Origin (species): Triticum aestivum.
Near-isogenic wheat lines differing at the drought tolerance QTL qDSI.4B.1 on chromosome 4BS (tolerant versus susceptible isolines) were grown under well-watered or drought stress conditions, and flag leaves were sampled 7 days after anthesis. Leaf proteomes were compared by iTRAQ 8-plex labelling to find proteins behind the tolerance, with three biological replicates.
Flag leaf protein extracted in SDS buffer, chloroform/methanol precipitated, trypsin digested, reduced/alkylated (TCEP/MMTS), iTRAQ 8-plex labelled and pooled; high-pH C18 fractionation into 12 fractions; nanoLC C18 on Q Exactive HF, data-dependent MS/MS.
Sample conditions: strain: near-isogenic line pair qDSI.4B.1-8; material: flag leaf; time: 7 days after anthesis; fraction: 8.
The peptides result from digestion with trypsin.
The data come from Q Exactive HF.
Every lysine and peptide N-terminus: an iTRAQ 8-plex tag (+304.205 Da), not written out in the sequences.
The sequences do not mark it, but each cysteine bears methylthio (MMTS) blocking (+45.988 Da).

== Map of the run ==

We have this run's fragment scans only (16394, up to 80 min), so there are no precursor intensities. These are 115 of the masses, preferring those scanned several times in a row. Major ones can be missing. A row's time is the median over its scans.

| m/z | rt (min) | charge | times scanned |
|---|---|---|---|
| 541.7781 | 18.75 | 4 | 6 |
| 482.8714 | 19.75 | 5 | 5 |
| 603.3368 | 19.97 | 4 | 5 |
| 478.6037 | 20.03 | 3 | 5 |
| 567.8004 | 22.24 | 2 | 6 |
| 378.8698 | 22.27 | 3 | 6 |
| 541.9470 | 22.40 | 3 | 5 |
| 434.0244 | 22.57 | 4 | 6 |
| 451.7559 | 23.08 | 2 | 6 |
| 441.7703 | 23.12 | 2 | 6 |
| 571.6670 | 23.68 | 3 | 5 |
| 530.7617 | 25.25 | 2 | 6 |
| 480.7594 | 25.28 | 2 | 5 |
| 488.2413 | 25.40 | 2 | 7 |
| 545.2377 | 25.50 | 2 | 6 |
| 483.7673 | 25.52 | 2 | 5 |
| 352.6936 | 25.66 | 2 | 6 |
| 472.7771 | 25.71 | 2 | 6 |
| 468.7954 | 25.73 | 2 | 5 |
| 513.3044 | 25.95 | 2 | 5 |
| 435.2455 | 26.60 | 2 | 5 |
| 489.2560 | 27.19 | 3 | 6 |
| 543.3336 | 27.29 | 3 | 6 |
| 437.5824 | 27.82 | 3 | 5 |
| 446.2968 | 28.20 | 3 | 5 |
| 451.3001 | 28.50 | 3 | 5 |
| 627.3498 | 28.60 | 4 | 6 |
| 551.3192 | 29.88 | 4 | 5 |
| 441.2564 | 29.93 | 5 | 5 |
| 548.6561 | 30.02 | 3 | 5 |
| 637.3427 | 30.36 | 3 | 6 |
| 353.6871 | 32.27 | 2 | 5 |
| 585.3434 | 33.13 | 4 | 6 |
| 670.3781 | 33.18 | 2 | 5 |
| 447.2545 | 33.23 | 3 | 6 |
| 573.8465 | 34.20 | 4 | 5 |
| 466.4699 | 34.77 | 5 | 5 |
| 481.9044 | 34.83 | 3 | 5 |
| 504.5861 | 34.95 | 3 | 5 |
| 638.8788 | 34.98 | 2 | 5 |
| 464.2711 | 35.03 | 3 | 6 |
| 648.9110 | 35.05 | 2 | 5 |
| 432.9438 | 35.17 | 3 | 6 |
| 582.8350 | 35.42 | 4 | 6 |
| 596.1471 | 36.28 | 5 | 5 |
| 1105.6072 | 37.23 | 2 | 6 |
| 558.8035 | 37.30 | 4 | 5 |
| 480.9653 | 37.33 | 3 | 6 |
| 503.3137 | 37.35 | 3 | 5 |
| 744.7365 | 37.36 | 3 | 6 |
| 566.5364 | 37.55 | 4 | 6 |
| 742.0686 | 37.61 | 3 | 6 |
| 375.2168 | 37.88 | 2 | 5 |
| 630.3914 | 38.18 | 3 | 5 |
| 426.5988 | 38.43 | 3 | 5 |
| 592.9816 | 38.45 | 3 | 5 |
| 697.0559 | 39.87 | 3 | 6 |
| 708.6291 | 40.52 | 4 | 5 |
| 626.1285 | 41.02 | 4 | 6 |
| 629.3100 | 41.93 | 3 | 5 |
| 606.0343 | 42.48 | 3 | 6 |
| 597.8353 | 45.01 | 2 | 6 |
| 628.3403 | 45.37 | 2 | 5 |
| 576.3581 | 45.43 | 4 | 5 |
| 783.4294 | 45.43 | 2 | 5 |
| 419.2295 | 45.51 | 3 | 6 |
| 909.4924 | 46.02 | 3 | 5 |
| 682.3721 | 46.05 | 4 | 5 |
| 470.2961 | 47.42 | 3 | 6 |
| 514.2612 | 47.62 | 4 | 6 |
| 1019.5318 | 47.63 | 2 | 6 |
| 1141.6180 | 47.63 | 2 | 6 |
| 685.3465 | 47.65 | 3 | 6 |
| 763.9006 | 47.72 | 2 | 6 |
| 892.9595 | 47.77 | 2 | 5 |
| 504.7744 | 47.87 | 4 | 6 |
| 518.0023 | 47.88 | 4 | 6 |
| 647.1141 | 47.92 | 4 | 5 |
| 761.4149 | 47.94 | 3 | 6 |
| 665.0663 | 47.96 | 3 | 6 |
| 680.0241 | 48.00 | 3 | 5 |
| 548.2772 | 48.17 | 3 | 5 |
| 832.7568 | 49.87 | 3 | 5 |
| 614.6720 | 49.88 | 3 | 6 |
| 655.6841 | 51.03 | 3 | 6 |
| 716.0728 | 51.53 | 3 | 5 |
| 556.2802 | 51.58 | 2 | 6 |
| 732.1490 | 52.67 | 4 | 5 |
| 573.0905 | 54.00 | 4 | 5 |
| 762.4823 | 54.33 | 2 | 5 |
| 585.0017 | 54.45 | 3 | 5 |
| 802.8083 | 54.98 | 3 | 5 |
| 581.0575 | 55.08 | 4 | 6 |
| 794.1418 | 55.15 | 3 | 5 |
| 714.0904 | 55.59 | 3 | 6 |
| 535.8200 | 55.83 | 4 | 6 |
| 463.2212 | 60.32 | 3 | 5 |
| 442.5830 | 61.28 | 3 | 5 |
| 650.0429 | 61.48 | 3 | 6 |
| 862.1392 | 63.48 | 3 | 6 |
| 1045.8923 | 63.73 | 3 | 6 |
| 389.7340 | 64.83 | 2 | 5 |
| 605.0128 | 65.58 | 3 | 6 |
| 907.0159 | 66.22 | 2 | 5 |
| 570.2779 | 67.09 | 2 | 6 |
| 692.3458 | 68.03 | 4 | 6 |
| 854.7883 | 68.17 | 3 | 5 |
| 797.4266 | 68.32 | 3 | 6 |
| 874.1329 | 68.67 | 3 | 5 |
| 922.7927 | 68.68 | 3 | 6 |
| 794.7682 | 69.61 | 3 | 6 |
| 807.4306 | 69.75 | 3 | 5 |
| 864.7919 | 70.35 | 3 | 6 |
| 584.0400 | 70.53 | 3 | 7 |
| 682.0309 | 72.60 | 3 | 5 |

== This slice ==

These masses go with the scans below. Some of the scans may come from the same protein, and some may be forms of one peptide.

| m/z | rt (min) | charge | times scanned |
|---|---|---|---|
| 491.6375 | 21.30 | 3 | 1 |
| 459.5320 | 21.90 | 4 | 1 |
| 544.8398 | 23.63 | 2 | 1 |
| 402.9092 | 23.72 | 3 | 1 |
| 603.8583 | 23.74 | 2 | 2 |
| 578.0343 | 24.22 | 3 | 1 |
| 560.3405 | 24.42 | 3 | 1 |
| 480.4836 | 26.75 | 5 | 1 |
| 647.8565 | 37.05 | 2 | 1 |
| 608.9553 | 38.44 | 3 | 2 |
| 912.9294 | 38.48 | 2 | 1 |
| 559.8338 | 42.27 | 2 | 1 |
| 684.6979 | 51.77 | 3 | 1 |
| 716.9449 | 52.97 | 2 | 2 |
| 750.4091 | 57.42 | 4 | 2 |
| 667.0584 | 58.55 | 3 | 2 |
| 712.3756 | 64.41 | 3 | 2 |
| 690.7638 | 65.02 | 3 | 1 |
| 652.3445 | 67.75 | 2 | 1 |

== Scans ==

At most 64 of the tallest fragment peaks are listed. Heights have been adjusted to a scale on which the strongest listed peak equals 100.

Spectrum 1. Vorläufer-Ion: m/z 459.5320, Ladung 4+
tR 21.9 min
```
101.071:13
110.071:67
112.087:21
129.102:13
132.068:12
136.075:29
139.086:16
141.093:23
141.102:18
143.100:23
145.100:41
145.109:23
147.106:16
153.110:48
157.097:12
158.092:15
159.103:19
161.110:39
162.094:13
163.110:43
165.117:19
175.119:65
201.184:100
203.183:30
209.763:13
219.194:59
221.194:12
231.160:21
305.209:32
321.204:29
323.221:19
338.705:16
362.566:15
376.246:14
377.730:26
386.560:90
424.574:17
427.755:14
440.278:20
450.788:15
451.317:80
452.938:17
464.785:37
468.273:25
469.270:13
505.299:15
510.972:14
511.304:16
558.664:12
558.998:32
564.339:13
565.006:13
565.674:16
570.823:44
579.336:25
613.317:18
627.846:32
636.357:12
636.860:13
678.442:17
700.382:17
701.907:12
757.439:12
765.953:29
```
Fragment assignments:
* 101.071 = imm(Q)
* 112.087 = imm(R-NH3)
* 231.160 = b_1²⁺
* 305.209 = whole tag
* 338.705 = b_3²⁺
* 386.560 = b_7³⁺
* 424.574 = b_8³⁺
* 451.317 = y_1
* 464.785 = b_5-NH3²⁺
* 570.823 = b_7-NH3²⁺
* 579.336 = b_7²⁺
* 627.846 = b_8-NH3²⁺
* 636.357 = b_8²⁺
* 636.860 = b_8²⁺ M+1
* 678.442 = y_3
Putative peptide: RQSLRPDNIK 0.95
Protein: Eukaryotic initiation factor 4A (P41378)

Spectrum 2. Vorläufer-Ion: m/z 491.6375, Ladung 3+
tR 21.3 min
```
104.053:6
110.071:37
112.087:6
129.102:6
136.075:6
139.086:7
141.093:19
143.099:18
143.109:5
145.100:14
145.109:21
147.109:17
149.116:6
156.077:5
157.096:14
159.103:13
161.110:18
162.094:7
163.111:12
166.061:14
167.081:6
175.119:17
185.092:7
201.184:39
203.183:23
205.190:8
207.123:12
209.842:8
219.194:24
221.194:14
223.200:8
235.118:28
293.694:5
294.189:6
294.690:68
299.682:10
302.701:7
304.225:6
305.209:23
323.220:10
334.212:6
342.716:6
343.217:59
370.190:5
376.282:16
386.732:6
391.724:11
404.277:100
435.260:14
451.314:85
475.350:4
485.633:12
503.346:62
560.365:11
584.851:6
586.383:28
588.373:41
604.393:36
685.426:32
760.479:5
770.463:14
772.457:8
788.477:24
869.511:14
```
Fragment assignments:
* 110.071 = imm(H)
* 157.096 = internal-PS-CO
* 167.081 = internal-PS-H2O
* 185.092 = internal-PS
* 207.123 = internal-PH-CO
* 235.118 = internal-PH
* 294.690 = y_2²⁺
* 305.209 = whole tag
* 343.217 = y_3²⁺
* 376.282 = a_1
* 386.732 = y_4²⁺
* 404.277 = b_1
* 435.260 = y_5²⁺
* 451.314 = y_1
* 475.350 = a_2
* 485.633 = p-H2O³⁺
* 503.346 = b_2
* 586.383 = b_3-H2O
* 588.373 = y_2
* 604.393 = b_3
* 685.426 = y_3
* 760.479 = a_5
* 770.463 = b_5-H2O
* 772.457 = y_4
* 788.477 = b_5
* 869.511 = y_5
Putative peptide: VVTPSPHK 0.99
Protein: Bowman-Birk serine protease inhibitors family domain-containing protein (CFC21_007485, A0A9R1DEB8)

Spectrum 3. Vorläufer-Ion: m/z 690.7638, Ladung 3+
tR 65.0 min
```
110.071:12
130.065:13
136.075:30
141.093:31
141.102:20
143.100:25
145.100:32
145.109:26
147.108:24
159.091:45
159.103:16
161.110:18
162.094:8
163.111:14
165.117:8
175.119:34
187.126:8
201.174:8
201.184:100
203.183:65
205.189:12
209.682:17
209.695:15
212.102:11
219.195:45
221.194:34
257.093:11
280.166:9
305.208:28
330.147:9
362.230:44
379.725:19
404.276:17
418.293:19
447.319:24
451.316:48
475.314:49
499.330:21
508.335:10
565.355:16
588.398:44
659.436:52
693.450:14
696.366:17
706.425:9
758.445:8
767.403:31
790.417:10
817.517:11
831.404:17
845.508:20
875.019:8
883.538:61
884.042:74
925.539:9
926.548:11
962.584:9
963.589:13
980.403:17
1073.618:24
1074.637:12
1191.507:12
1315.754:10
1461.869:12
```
Fragment assignments:
* 159.091 = imm(W)
* 305.208 = whole tag
* 362.230 = b_1
* 447.319 = a_2
* 451.316 = y_1
* 475.314 = b_2
* 499.330 = y_3²⁺
* 565.355 = y_2
* 588.398 = b_3
* 659.436 = b_4
* 706.425 = y_6²⁺
* 817.517 = a_5
* 845.508 = b_5
* 1073.618 = b_7
Putative peptide: GILAWLDKNK 0.99
Protein: Uncharacterized protein (CFC21_056578, A0A9R1KBA2)

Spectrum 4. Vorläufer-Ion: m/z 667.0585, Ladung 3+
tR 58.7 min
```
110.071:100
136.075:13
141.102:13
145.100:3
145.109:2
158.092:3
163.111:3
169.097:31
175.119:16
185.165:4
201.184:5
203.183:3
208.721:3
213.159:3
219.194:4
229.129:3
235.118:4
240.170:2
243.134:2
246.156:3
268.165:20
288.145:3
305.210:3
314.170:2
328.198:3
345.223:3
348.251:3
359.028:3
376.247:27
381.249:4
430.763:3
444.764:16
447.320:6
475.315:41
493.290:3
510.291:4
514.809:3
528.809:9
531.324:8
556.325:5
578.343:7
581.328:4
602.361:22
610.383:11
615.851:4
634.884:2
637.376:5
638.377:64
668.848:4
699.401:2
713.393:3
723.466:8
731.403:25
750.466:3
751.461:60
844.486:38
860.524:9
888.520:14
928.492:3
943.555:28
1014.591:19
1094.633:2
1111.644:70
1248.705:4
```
Fragment assignments:
* 110.071 = imm(H)
* 136.075 = imm(Y)
* 141.102 = internal-PA-CO
* 158.092 = y_1-NH3
* 169.097 = internal-PA
* 175.119 = y_1
* 185.165 = internal-VL-CO
* 213.159 = internal-VL
* 229.129 = y_2-NH3
* 235.118 = internal-HP
* 243.134 = internal-LE
* 246.156 = y_2
* 268.165 = internal-PAV
* 305.210 = whole tag
* 314.170 = internal-LEA
* 328.198 = y_3-NH3
* 345.223 = y_3
* 348.251 = a_1
* 376.247 = b_1
* 381.249 = internal-PAVL
* 444.764 = b_5²⁺
* 447.320 = a_2
* 475.315 = b_2
* 493.290 = b_6²⁺
* 510.291 = internal-PAVLE
* 528.809 = b_7²⁺
* 531.324 = y_5
* 556.325 = y_11²⁺
* 578.343 = b_8²⁺
* 581.328 = internal-PAVLEA
* 602.361 = y_6
* 610.383 = a_3
* 615.851 = y_12-H2O²⁺
* 634.884 = b_9²⁺
* 638.377 = b_3
* 699.401 = b_10²⁺
* 713.393 = y_7-H2O
* 723.466 = a_4
* 731.403 = y_7
* 751.461 = b_4
* 844.486 = y_8
* 860.524 = a_5
* 888.520 = b_5
* 943.555 = y_9
* 1014.591 = y_10
* 1111.644 = y_11
* 1248.705 = y_12
Putative peptide: AVYLHPAVLEASVVAR 0.99
Protein: 4-coumarate--CoA ligase (LOC123097693, A0A3B6JIV8)

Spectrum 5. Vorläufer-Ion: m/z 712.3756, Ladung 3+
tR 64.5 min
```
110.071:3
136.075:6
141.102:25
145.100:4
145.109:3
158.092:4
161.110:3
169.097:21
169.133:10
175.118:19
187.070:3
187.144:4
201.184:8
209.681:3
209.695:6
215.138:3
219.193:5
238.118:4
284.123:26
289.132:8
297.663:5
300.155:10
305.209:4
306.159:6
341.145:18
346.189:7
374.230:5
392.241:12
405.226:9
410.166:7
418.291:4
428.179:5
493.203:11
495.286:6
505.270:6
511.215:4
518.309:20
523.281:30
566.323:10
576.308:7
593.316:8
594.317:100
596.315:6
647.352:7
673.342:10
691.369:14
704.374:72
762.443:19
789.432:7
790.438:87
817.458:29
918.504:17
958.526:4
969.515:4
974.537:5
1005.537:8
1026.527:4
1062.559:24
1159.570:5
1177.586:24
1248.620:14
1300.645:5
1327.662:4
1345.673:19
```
Fragment assignments:
* 141.102 = internal-AP-CO
* 158.092 = y_1-NH3
* 169.097 = internal-AP
* 175.118 = y_1
* 187.070 = internal-AD
* 187.144 = internal-TL-CO
* 215.138 = internal-TL
* 284.123 = internal-PAD
* 289.132 = y_2-NH3
* 300.155 = internal-LGE
* 305.209 = whole tag
* 306.159 = y_2
* 341.145 = internal-PADG
* 392.241 = b_1
* 405.226 = y_3
* 428.179 = internal-PADGS
* 495.286 = a_2
* 505.270 = b_2-H2O
* 518.309 = y_4
* 523.281 = b_2
* 566.323 = a_3
* 576.308 = b_3-H2O
* 594.317 = b_3
* 647.352 = y_5
* 673.342 = y_13²⁺
* 691.369 = b_4
* 704.374 = y_6
* 762.443 = a_5
* 790.438 = b_5
* 817.458 = y_7
* 918.504 = y_8
* 958.526 = b_7
* 1005.537 = y_9
* 1062.559 = y_10
* 1159.570 = y_11-H2O
* 1177.586 = y_11
* 1248.620 = y_12
* 1300.645 = b_11-H2O
* 1327.662 = y_13-H2O
* 1345.673 = y_13
Putative peptide: SMAPVPADGSTLGEIVMR 0.99
Protein: 4-coumarate--CoA ligase (LOC123097693, A0A3B6JIV8)

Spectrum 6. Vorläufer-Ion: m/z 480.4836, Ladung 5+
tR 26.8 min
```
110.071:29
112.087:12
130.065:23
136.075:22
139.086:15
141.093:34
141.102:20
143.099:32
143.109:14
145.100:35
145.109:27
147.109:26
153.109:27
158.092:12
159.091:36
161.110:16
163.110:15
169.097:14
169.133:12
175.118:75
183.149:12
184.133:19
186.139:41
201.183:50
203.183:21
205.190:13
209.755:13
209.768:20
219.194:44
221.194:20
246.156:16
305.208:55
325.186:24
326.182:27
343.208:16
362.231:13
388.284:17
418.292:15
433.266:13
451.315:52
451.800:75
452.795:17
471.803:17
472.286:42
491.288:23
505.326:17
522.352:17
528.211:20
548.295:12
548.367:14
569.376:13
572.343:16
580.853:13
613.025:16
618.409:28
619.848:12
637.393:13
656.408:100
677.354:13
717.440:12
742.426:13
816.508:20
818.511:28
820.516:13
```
Fragment assignments: -
Putative peptide: unassigned

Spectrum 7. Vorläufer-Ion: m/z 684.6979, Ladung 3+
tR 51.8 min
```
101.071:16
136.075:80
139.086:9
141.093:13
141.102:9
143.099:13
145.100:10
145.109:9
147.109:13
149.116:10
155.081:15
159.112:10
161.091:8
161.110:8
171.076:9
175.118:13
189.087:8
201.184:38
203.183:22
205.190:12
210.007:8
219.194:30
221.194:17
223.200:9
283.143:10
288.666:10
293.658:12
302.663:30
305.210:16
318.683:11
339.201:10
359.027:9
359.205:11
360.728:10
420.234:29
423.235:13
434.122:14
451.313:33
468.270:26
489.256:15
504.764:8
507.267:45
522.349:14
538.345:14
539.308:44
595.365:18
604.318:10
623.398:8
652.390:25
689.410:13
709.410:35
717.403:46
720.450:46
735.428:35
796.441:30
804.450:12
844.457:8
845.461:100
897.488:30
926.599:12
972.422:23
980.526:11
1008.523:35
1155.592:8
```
Fragment assignments:
* 101.071 = imm(Q)
* 136.075 = imm(Y)
* 161.091 = internal-TS-CO
* 171.076 = internal-TS-H2O
* 189.087 = internal-TS
* 305.210 = whole tag
* 339.201 = internal-PIQ
* 420.234 = b_1
* 451.313 = y_1
* 489.256 = b_2-H2O
* 507.267 = b_2
* 538.345 = y_2
* 595.365 = y_3
* 604.318 = b_3
* 652.390 = y_4
* 689.410 = a_4
* 709.410 = y_5
* 717.403 = b_4
* 796.441 = y_6
* 845.461 = b_5
* 897.488 = y_7
* 980.526 = a_6
* 1008.523 = b_6
* 1155.592 = b_7
Putative peptide: DSPIQYFTSGGGSK 0.99
Protein: Purple acid phosphatase (CFC21_041695, A0A9R1JUH2)

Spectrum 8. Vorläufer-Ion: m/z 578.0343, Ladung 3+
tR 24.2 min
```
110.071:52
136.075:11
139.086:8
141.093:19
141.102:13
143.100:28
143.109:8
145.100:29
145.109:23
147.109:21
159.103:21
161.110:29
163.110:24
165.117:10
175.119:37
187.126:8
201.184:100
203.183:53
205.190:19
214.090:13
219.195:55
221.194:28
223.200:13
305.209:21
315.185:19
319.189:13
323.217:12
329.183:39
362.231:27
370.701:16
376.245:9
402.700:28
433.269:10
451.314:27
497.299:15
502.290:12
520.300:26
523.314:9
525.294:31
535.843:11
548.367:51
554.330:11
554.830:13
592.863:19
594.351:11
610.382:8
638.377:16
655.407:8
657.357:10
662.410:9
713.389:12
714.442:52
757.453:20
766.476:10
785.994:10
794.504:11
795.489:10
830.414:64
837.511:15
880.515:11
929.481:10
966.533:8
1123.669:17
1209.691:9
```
Fragment assignments:
* 136.075 = imm(Y)
* 305.209 = whole tag
* 362.231 = b_1
* 451.314 = y_1
* 497.299 = a_2
* 525.294 = b_2
* 535.843 = b_4²⁺
* 548.367 = y_2
* 592.863 = b_5²⁺
* 610.382 = a_3
* 638.377 = b_3
* 662.410 = y_3
Putative peptide: GYLKNPK 0.99
Protein: 4-coumarate--CoA ligase (LOC123097693, A0A3B6JIV8)

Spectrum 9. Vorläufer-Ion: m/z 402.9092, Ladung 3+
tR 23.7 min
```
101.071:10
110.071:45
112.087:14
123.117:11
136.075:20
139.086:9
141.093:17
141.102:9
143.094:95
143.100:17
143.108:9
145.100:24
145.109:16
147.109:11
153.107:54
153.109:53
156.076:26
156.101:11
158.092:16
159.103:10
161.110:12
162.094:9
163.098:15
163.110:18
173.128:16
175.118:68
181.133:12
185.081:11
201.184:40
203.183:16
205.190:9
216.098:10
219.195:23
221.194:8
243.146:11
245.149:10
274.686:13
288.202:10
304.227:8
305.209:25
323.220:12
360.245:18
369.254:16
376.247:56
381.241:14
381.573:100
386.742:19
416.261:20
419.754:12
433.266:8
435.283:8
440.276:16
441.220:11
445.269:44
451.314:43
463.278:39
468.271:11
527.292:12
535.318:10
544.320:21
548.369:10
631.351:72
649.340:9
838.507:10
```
Fragment assignments:
* 101.071 = imm(Q)
* 112.087 = imm(R-NH3)
* 158.092 = y_1-NH3
* 175.118 = y_1
* 288.202 = y_2
* 305.209 = whole tag
* 376.247 = b_1
* 416.261 = y_3
* 435.283 = a_2
* 445.269 = b_2-H2O
* 463.278 = b_2
* 527.292 = y_4-NH3
* 544.320 = y_4
* 548.369 = a_3
* 631.351 = y_5
Putative peptide: ASISQQIR 0.99
Protein: NADH dehydrogenase [ubiquinone] 1 alpha subcomplex subunit 6 (CFC21_015813, A0A9R1DX94)

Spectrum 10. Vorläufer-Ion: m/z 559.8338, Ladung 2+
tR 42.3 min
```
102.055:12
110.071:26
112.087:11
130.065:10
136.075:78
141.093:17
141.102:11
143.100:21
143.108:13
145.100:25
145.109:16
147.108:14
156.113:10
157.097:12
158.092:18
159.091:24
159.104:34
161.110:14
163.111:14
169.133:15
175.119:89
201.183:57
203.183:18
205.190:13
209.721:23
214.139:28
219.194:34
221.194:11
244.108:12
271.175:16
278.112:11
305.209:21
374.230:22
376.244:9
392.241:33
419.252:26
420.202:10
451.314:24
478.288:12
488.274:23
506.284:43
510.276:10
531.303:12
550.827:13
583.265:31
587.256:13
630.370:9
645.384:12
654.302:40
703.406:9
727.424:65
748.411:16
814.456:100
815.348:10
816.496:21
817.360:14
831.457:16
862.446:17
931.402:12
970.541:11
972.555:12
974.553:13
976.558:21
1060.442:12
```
Fragment assignments:
* 112.087 = imm(R-NH3)
* 158.092 = y_1-NH3
* 159.091 = imm(W)
* 175.119 = y_1
* 271.175 = y_2-NH3
* 305.209 = whole tag
* 392.241 = b_1
* 531.303 = y_4
* 550.827 = p-H2O²⁺
* 630.370 = y_5
* 645.384 = b_4
* 727.424 = y_6
* 831.457 = b_5
Putative peptide: SPVGWIR 0.99
Protein: CSC1-like protein ERD4 (CAMPLR22A2D_LOCUS2490, A0A9R1ET95)

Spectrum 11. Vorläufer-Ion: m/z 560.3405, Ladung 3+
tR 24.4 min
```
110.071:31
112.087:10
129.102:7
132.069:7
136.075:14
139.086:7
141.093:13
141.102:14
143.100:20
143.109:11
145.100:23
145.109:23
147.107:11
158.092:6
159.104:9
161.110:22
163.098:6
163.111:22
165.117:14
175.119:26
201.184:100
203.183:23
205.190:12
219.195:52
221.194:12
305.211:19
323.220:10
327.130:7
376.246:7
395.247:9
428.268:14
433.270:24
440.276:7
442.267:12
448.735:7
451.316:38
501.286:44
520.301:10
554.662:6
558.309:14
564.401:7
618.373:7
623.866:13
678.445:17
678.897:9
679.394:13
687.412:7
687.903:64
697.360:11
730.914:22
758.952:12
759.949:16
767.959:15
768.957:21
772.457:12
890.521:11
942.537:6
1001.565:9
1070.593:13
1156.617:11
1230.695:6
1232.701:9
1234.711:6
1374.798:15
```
Relative to scan 1, the neutral mass is about 156.10 Da lighter. Recurring here: scan 1's y_1 and y_3. Shifted by that mass, divided by the ion's charge: scan 1's b_7²⁺ to 501.286 (b_6²⁺ here), b_8²⁺ to 558.309 (b_7²⁺ here).
Fragment assignments:
* 112.087 = imm(R-NH3)
* 305.211 = whole tag
* 327.130 = internal-PDN
* 395.247 = b_4²⁺
* 433.270 = b_1
* 451.316 = y_1
* 501.286 = b_6²⁺
* 520.301 = b_2
* 554.662 = p-NH3³⁺
* 558.309 = b_7²⁺
* 564.401 = y_2
* 678.445 = y_3
* 772.457 = b_4-NH3
* 890.521 = y_5
* 1001.565 = b_6
Putative peptide: QSLRPDNIK 0.99
Protein: Eukaryotic initiation factor 4A (P41378)

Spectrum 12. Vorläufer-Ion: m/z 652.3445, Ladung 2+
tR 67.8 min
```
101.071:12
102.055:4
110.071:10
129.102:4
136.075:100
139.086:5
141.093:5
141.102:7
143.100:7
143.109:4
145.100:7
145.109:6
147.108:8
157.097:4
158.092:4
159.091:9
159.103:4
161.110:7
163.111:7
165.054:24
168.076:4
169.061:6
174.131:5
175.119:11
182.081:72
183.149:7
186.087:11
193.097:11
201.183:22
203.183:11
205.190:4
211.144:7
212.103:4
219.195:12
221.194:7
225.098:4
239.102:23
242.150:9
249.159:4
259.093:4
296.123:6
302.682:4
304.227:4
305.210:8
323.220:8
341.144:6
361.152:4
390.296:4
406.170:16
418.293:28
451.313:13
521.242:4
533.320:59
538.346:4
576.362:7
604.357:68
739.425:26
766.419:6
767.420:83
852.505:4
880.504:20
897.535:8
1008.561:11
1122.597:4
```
Fragment assignments:
* 101.071 = imm(Q)
* 136.075 = imm(Y)
* 158.092 = internal-QG-CO
* 182.081 = y_1
* 186.087 = internal-QG
* 239.102 = y_2
* 242.150 = internal-IQ
* 296.123 = y_3
* 305.210 = whole tag
* 390.296 = a_1
* 406.170 = y_4-H2O
* 418.293 = b_1
* 533.320 = b_2
* 576.362 = a_3
* 604.357 = b_3
* 739.425 = a_4
* 767.420 = b_4
* 852.505 = a_5
* 880.504 = b_5
* 1008.561 = b_6
* 1122.597 = b_8
Putative peptide: LN[Deamidated]AYIQGGY 0.99
Protein: CBS domain-containing protein (A0A3B6INL0)

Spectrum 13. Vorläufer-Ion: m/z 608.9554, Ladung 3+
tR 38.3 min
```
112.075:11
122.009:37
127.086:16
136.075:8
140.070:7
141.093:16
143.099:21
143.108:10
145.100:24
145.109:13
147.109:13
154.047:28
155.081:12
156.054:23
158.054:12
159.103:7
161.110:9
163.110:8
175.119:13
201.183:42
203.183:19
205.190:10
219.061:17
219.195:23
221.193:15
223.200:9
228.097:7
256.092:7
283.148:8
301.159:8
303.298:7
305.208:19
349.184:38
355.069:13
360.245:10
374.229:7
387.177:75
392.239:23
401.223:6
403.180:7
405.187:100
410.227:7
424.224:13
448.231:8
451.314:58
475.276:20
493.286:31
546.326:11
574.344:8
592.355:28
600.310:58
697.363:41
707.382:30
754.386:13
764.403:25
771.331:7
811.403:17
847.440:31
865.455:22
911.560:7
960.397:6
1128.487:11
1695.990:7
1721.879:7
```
Fragment assignments:
* 305.208 = whole tag
* 349.184 = y_3²⁺
* 392.239 = b_1
* 451.314 = y_1
* 475.276 = b_2-H2O
* 493.286 = b_2
* 574.344 = b_3-H2O
* 592.355 = b_3
* 600.310 = y_2
* 697.363 = y_3
* 707.382 = b_4
* 754.386 = y_4
* 764.403 = b_5
* 811.403 = y_5
* 847.440 = b_6-H2O
* 865.455 = b_6
* 960.397 = y_6
* 1128.487 = b_9
Putative peptide: STVDGTCGGPCK 0.99
Protein: Bowman-Birk serine protease inhibitors family domain-containing protein (CFC21_007485, A0A9R1DEB8)

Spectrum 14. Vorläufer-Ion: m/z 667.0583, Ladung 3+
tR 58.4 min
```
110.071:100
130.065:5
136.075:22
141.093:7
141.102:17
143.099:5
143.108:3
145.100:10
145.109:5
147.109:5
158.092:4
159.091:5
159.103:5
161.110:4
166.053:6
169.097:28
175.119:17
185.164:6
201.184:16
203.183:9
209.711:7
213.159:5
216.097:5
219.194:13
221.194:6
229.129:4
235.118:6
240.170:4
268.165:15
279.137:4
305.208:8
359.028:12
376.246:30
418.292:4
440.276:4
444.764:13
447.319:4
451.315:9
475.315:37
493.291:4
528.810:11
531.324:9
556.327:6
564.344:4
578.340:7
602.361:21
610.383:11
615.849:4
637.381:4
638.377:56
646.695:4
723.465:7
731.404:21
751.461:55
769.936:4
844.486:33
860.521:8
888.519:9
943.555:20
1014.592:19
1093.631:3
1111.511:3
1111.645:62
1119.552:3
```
Same precursor as scan 4 and at about the same time. Recurring here: that scan's y_5, y_6, y_7, y_8, y_9, y_10, y_11 and y_11²⁺.
Fragment assignments:
* 110.071 = imm(H)
* 136.075 = imm(Y)
* 141.102 = internal-PA-CO
* 158.092 = y_1-NH3
* 169.097 = internal-PA
* 175.119 = y_1
* 185.164 = internal-VL-CO
* 213.159 = internal-VL
* 229.129 = y_2-NH3
* 235.118 = internal-HP
* 268.165 = internal-PAV
* 376.246 = b_1
* 444.764 = b_5²⁺
* 447.319 = a_2
* 475.315 = b_2
* 493.291 = b_6²⁺
* 528.810 = b_7²⁺
* 531.324 = y_5
* 556.327 = y_11²⁺
* 578.340 = b_8²⁺
* 602.361 = y_6
* 610.383 = a_3
* 615.849 = y_12-H2O²⁺
* 638.377 = b_3
* 723.465 = a_4
* 731.404 = y_7
* 751.461 = b_4
* 844.486 = y_8
* 888.519 = b_5
* 943.555 = y_9
* 1014.592 = y_10
* 1093.631 = y_11-H2O
* 1111.645 = y_11
Putative peptide: AVYLHPAVLEASVVAR 0.99
Protein: 4-coumarate--CoA ligase (LOC123097693, A0A3B6JIV8)

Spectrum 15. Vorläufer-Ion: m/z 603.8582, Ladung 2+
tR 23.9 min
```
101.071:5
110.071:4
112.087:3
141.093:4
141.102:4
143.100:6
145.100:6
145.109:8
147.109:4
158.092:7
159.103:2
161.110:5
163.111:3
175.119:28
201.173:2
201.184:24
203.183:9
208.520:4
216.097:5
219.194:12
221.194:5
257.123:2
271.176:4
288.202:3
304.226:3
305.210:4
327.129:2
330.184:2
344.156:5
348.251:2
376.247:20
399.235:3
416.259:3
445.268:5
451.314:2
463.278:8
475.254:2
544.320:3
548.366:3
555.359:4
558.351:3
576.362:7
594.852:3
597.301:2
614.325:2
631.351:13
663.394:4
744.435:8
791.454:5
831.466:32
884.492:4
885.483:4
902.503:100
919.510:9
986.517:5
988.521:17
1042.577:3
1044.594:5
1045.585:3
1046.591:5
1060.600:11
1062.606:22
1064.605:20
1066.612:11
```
Same neutral mass as scan 9, in a different charge state and at about the same time. The peaks in common include scan 9's b_1, b_2, y_1, y_2, y_3, y_4 and y_5.
Fragment assignments:
* 101.071 = imm(Q)
* 112.087 = imm(R-NH3)
* 158.092 = y_1-NH3
* 175.119 = y_1
* 216.097 = internal-SQ
* 257.123 = internal-QQ
* 271.176 = y_2-NH3
* 288.202 = y_2
* 305.210 = whole tag
* 344.156 = internal-SQQ
* 348.251 = a_1
* 376.247 = b_1
* 399.235 = y_3-NH3
* 416.259 = y_3
* 445.268 = b_2-H2O
* 463.278 = b_2
* 544.320 = y_4
* 548.366 = a_3
* 558.351 = b_3-H2O
* 576.362 = b_3
* 594.852 = p-H2O²⁺
* 614.325 = y_5-NH3
* 631.351 = y_5
* 663.394 = b_4
* 744.435 = y_6
* 791.454 = b_5
* 831.466 = y_7
* 919.510 = b_6
Putative peptide: ASISQQIR 0.99
Protein: NADH dehydrogenase [ubiquinone] 1 alpha subcomplex subunit 6 (CFC21_015813, A0A9R1DX94)

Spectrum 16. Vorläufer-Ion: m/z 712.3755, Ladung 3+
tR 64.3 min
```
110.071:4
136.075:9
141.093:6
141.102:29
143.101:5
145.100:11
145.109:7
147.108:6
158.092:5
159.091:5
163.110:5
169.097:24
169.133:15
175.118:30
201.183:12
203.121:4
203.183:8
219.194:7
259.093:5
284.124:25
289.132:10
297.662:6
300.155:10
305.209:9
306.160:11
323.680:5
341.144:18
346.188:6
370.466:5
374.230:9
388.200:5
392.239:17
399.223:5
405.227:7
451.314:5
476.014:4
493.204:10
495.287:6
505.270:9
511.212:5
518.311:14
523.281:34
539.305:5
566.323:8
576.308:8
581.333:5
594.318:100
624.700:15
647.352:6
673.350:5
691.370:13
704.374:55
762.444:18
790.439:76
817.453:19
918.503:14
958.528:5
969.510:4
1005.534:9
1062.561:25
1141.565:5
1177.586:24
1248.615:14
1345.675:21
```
The same precursor as scan 5 and at about the same time. Recurring here: scan 5's y_7, y_8, y_9, y_10, y_11, y_12, y_13 and y_13²⁺.
Fragment assignments:
* 141.102 = internal-AP-CO
* 158.092 = y_1-NH3
* 169.097 = internal-AP
* 175.118 = y_1
* 203.121 = y_3²⁺
* 284.124 = internal-PAD
* 289.132 = y_2-NH3
* 300.155 = internal-LGE
* 305.209 = whole tag
* 306.160 = y_2
* 341.144 = internal-PADG
* 388.200 = y_3-NH3
* 392.239 = b_1
* 399.223 = internal-GEIV
* 405.227 = y_3
* 495.287 = a_2
* 505.270 = b_2-H2O
* 518.311 = y_4
* 523.281 = b_2
* 566.323 = a_3
* 576.308 = b_3-H2O
* 594.318 = b_3
* 647.352 = y_5
* 673.350 = y_13²⁺
* 691.370 = b_4
* 704.374 = y_6
* 762.444 = a_5
* 790.439 = b_5
* 817.453 = y_7
* 918.503 = y_8
* 958.528 = b_7
* 1005.534 = y_9
* 1062.561 = y_10
* 1177.586 = y_11
* 1248.615 = y_12
* 1345.675 = y_13
Putative peptide: SMAPVPADGSTLGEIVMR 0.99
Protein: 4-coumarate--CoA ligase (LOC123097693, A0A3B6JIV8)

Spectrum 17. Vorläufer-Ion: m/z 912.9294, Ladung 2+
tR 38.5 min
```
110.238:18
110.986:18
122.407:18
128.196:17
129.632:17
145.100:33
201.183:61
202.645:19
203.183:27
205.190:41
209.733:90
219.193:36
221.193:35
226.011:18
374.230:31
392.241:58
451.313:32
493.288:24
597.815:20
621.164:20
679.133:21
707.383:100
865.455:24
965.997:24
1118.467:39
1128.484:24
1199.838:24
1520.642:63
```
The same neutral mass as scan 13, at another charge and at about the same time. Shared peaks include scan 13's b_1, b_2, b_4, b_6, b_9 and y_1.
Fragment assignments:
* 392.241 = b_1
* 451.313 = y_1
* 493.288 = b_2
* 707.383 = b_4
* 865.455 = b_6
* 1118.467 = y_8
* 1128.484 = b_9
Putative peptide: STVDGTCGGPCK 0.99
Protein: Bowman-Birk serine protease inhibitors family domain-containing protein (CFC21_007485, A0A9R1DEB8)

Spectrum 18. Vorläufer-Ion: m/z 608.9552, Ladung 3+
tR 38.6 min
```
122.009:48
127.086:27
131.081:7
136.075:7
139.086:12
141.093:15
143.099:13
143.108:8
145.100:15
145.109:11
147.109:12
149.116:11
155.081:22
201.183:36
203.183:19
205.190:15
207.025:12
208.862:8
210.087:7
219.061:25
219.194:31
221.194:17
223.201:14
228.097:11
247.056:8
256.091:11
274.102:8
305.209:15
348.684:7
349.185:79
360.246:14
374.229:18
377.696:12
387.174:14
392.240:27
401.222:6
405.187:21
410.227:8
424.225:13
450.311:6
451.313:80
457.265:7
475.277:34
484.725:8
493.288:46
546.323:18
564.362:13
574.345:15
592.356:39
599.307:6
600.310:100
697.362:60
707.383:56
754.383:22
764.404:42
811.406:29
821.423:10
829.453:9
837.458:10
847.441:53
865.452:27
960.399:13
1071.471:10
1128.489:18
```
Same neutral mass as scan 17, at another charge and at about the same time. The peaks in common include scan 17's b_1, b_2, b_4, b_6, b_9 and y_1.
Fragment assignments:
* 127.086 = internal-GP-CO
* 155.081 = internal-GP
* 207.025 = internal-CG
* 219.061 = internal-PC-CO
* 247.056 = internal-PC
* 256.091 = internal-DGT-H2O
* 274.102 = internal-DGT
* 305.209 = whole tag
* 349.185 = y_3²⁺
* 377.696 = y_4²⁺
* 392.240 = b_1
* 451.313 = y_1
* 475.277 = b_2-H2O
* 493.288 = b_2
* 564.362 = a_3
* 574.345 = b_3-H2O
* 592.356 = b_3
* 600.310 = y_2
* 697.362 = y_3
* 707.383 = b_4
* 754.383 = y_4
* 764.404 = b_5
* 811.406 = y_5
* 837.458 = a_6
* 847.441 = b_6-H2O
* 865.452 = b_6
* 960.399 = y_6
* 1071.471 = b_8
* 1128.489 = b_9
Putative peptide: STVDGTCGGPCK 0.99
Protein: Bowman-Birk serine protease inhibitors family domain-containing protein (CFC21_007485, A0A9R1DEB8)

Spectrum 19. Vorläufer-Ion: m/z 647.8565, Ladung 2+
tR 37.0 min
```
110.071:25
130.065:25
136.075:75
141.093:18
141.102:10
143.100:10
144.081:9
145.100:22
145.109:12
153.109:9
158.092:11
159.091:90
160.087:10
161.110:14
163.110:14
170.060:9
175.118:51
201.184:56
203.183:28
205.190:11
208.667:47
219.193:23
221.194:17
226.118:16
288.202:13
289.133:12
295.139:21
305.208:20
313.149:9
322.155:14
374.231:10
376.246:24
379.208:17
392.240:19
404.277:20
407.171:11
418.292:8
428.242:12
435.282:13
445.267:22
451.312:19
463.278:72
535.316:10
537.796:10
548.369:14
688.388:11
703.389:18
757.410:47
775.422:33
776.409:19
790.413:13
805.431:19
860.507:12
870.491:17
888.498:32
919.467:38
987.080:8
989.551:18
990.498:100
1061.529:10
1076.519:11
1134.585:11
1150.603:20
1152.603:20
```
Fragment assignments:
* 158.092 = y_1-NH3
* 175.118 = y_1
* 289.133 = y_2-NH3
* 305.208 = whole tag
* 376.246 = b_1
* 435.282 = a_2
* 445.267 = b_2-H2O
* 463.278 = b_2
* 703.389 = y_7
* 805.431 = b_6
* 919.467 = y_9
* 989.551 = b_8
Putative peptide: ASEAAALAMR 0.99
Protein: PPPDE domain-containing protein (LOC123128941, A0A3B6NWF6)

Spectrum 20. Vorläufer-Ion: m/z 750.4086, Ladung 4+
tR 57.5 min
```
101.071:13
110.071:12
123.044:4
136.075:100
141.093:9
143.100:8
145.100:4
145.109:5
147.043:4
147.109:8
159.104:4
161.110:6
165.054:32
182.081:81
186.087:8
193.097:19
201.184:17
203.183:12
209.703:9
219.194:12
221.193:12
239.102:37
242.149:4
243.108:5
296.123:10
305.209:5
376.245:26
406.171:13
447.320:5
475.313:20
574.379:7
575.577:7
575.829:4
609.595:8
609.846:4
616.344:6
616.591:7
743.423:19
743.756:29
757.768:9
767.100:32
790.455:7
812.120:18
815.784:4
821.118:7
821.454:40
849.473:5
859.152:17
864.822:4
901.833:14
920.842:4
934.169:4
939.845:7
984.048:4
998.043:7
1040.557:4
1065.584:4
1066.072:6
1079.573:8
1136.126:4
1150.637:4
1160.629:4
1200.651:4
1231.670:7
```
Relative to scan 12, the neutral mass is about 1694.93 Da heavier. The peaks in common include scan 12's y_1, y_2 and y_3.
Fragment assignments:
* 101.071 = imm(Q)
* 110.071 = imm(H)
* 136.075 = imm(Y)
* 182.081 = y_1
* 186.087 = internal-NA
* 239.102 = y_2
* 242.149 = internal-IQ
* 243.108 = internal-QGG
* 296.123 = y_3
* 305.209 = whole tag
* 376.245 = b_1
* 406.171 = y_4-H2O
* 447.320 = a_2
* 475.313 = b_2
* 574.379 = b_3
* 743.423 = b_14³⁺
* 743.756 = b_14³⁺ M+1
* 767.100 = b_15³⁺
* 790.455 = b_5
* 821.454 = b_16³⁺
* 859.152 = b_17³⁺
* 901.833 = b_18³⁺
* 920.842 = b_19³⁺
* 939.845 = b_20³⁺
* 1231.670 = b_16²⁺
Putative peptide: AVVSEHKEELNRLNAYIQGGY 0.99
Protein: CBS domain-containing protein (A0A3B6INL0)

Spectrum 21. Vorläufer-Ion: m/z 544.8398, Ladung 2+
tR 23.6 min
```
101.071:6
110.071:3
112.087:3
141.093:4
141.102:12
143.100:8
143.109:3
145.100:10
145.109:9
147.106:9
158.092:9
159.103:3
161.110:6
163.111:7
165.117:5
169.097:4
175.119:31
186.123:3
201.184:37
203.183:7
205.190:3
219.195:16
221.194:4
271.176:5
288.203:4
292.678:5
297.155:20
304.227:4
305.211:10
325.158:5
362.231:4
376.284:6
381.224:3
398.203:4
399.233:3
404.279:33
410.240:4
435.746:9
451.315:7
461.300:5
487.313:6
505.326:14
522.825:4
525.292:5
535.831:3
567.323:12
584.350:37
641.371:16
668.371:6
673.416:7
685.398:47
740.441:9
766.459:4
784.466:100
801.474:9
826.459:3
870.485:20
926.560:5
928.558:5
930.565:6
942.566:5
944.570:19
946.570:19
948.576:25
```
Fragment assignments:
* 101.071 = imm(Q)
* 112.087 = imm(R-NH3)
* 158.092 = y_1-NH3
* 175.119 = y_1
* 271.176 = y_2-NH3
* 288.203 = y_2
* 292.678 = y_5²⁺
* 297.155 = internal-PAQ
* 305.211 = whole tag
* 376.284 = a_1
* 398.203 = internal-TPAQ
* 399.233 = y_3-NH3
* 404.279 = b_1
* 410.240 = internal-PAQI
* 487.313 = b_2-H2O
* 505.326 = b_2
* 535.831 = p-H2O²⁺
* 567.323 = y_5-NH3
* 584.350 = y_5
* 668.371 = y_6-NH3
* 673.416 = b_4
* 685.398 = y_6
* 801.474 = b_5
Putative peptide: VTPAQIR 0.50 or VTPAQLR 0.50
I/L variants: identical fragment masses.
Protein: NADH dehydrogenase [ubiquinone] 1 alpha subcomplex subunit 6 (CFC21_015813, A0A9R1DX94)

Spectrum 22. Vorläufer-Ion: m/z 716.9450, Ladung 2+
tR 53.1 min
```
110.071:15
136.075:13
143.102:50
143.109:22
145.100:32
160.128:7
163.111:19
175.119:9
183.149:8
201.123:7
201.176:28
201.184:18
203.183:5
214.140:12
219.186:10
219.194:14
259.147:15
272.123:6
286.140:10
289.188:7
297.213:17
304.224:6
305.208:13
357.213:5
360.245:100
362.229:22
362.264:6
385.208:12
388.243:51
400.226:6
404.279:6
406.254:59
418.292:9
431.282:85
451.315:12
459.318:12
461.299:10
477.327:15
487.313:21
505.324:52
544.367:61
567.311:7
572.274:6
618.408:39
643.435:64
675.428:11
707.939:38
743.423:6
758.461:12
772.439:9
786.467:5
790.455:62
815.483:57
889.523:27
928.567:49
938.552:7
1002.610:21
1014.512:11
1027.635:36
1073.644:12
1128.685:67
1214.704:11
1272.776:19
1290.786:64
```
Fragment assignments: -
Putative peptide: unidentified

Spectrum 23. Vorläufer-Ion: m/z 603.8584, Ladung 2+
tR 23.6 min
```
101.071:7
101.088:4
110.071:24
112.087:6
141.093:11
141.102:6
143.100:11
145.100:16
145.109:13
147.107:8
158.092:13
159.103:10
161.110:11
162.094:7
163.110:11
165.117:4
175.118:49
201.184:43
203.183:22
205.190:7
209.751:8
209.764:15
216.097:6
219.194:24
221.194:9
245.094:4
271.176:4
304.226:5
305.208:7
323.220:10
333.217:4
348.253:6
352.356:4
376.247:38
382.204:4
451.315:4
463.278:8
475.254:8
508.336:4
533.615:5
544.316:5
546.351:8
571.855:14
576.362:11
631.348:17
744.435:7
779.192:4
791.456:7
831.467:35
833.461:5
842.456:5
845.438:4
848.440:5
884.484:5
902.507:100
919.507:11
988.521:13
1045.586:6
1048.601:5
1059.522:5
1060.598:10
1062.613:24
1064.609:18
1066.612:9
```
Same precursor as scan 15 and at about the same time. Shared peaks include scan 15's b_3, b_5, b_6, y_1, y_4, y_5, y_6 and y_7.
Fragment assignments:
* 101.071 = imm(Q)
* 112.087 = imm(R-NH3)
* 158.092 = y_1-NH3
* 175.118 = y_1
* 271.176 = y_2-NH3
* 305.208 = whole tag
* 348.253 = a_1
* 376.247 = b_1
* 463.278 = b_2
* 544.316 = y_4
* 576.362 = b_3
* 631.348 = y_5
* 744.435 = y_6
* 791.456 = b_5
* 831.467 = y_7
* 919.507 = b_6
Putative peptide: ASISQQIR 0.99
Protein: NADH dehydrogenase [ubiquinone] 1 alpha subcomplex subunit 6 (CFC21_015813, A0A9R1DX94)

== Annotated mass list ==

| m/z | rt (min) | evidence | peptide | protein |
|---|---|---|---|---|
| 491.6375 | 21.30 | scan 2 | VVTPSPHK | Bowman-Birk serine protease inhibitors family domain-containing protein (A0A9R1DEB8) |
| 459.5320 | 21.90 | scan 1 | RQSLRPDNIK | Eukaryotic initiation factor 4A (P41378) |
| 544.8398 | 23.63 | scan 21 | VTPAQIR (I or L uncertain) | NADH dehydrogenase [ubiquinone] 1 alpha subcomplex subunit 6 (A0A9R1DX94) |
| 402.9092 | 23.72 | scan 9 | ASISQQIR | NADH dehydrogenase [ubiquinone] 1 alpha subcomplex subunit 6 (A0A9R1DX94) |
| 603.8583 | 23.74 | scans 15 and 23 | ASISQQIR | NADH dehydrogenase [ubiquinone] 1 alpha subcomplex subunit 6 (A0A9R1DX94) |
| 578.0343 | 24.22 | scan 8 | GYLKNPK | 4-coumarate--CoA ligase (A0A3B6JIV8) |
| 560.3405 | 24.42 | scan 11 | QSLRPDNIK | Eukaryotic initiation factor 4A (P41378) |
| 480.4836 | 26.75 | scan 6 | no label | - |
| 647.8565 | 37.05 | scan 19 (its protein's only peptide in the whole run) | ASEAAALAMR | PPPDE domain-containing protein (A0A3B6NWF6) (rests on one peptide) |
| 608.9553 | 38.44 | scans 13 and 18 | STVDGTCGGPCK | Bowman-Birk serine protease inhibitors family domain-containing protein (A0A9R1DEB8) |
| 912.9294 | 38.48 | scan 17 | STVDGTCGGPCK | Bowman-Birk serine protease inhibitors family domain-containing protein (A0A9R1DEB8) |
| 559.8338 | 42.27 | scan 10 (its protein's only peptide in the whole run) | SPVGWIR | CSC1-like protein ERD4 (A0A9R1ET95) (rests on one peptide) |
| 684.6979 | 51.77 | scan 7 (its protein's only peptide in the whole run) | DSPIQYFTSGGGSK | Purple acid phosphatase (A0A9R1JUH2) (rests on one peptide) |
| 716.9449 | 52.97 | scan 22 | no label | - |
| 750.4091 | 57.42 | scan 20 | AVVSEHKEELNRLNAYIQGGY | CBS domain-containing protein (A0A3B6INL0) |
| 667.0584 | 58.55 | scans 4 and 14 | AVYLHPAVLEASVVAR | 4-coumarate--CoA ligase (A0A3B6JIV8) |
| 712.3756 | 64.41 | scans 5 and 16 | SMAPVPADGSTLGEIVMR | 4-coumarate--CoA ligase (A0A3B6JIV8) |
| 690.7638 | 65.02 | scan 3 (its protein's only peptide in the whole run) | GILAWLDKNK | Uncharacterized protein (A0A9R1KBA2) (rests on one peptide) |
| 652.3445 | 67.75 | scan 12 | LN[Deamidated]AYIQGGY | CBS domain-containing protein (A0A3B6INL0) |

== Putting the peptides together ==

- Scans 1 and 11: 2 peptides of Eukaryotic initiation factor 4A (P41378). These scans cover residues 176-185 of its 414 residues.
- Scans 2, 13, 17 and 18: 2 peptides of Bowman-Birk serine protease inhibitors family domain-containing protein (CFC21_007485, A0A9R1DEB8). These scans cover residues 61-68 and 77-88 of its 90 residues.
- Scans 4, 5, 8, 14 and 16: 3 peptides of 4-coumarate--CoA ligase (LOC123097693, A0A3B6JIV8). These scans cover residues 391-408, 415-421 and 471-486 of its 567 residues.
- Scans 9, 15, 21 and 23: 2 peptides of NADH dehydrogenase [ubiquinone] 1 alpha subcomplex subunit 6 (CFC21_015813, A0A9R1DX94). These scans cover residues 48-62 of its 141 residues.
- Scans 12 and 20: 2 peptides of CBS domain-containing protein (A0A3B6INL0). These scans cover residues 193-213 of its 213 residues.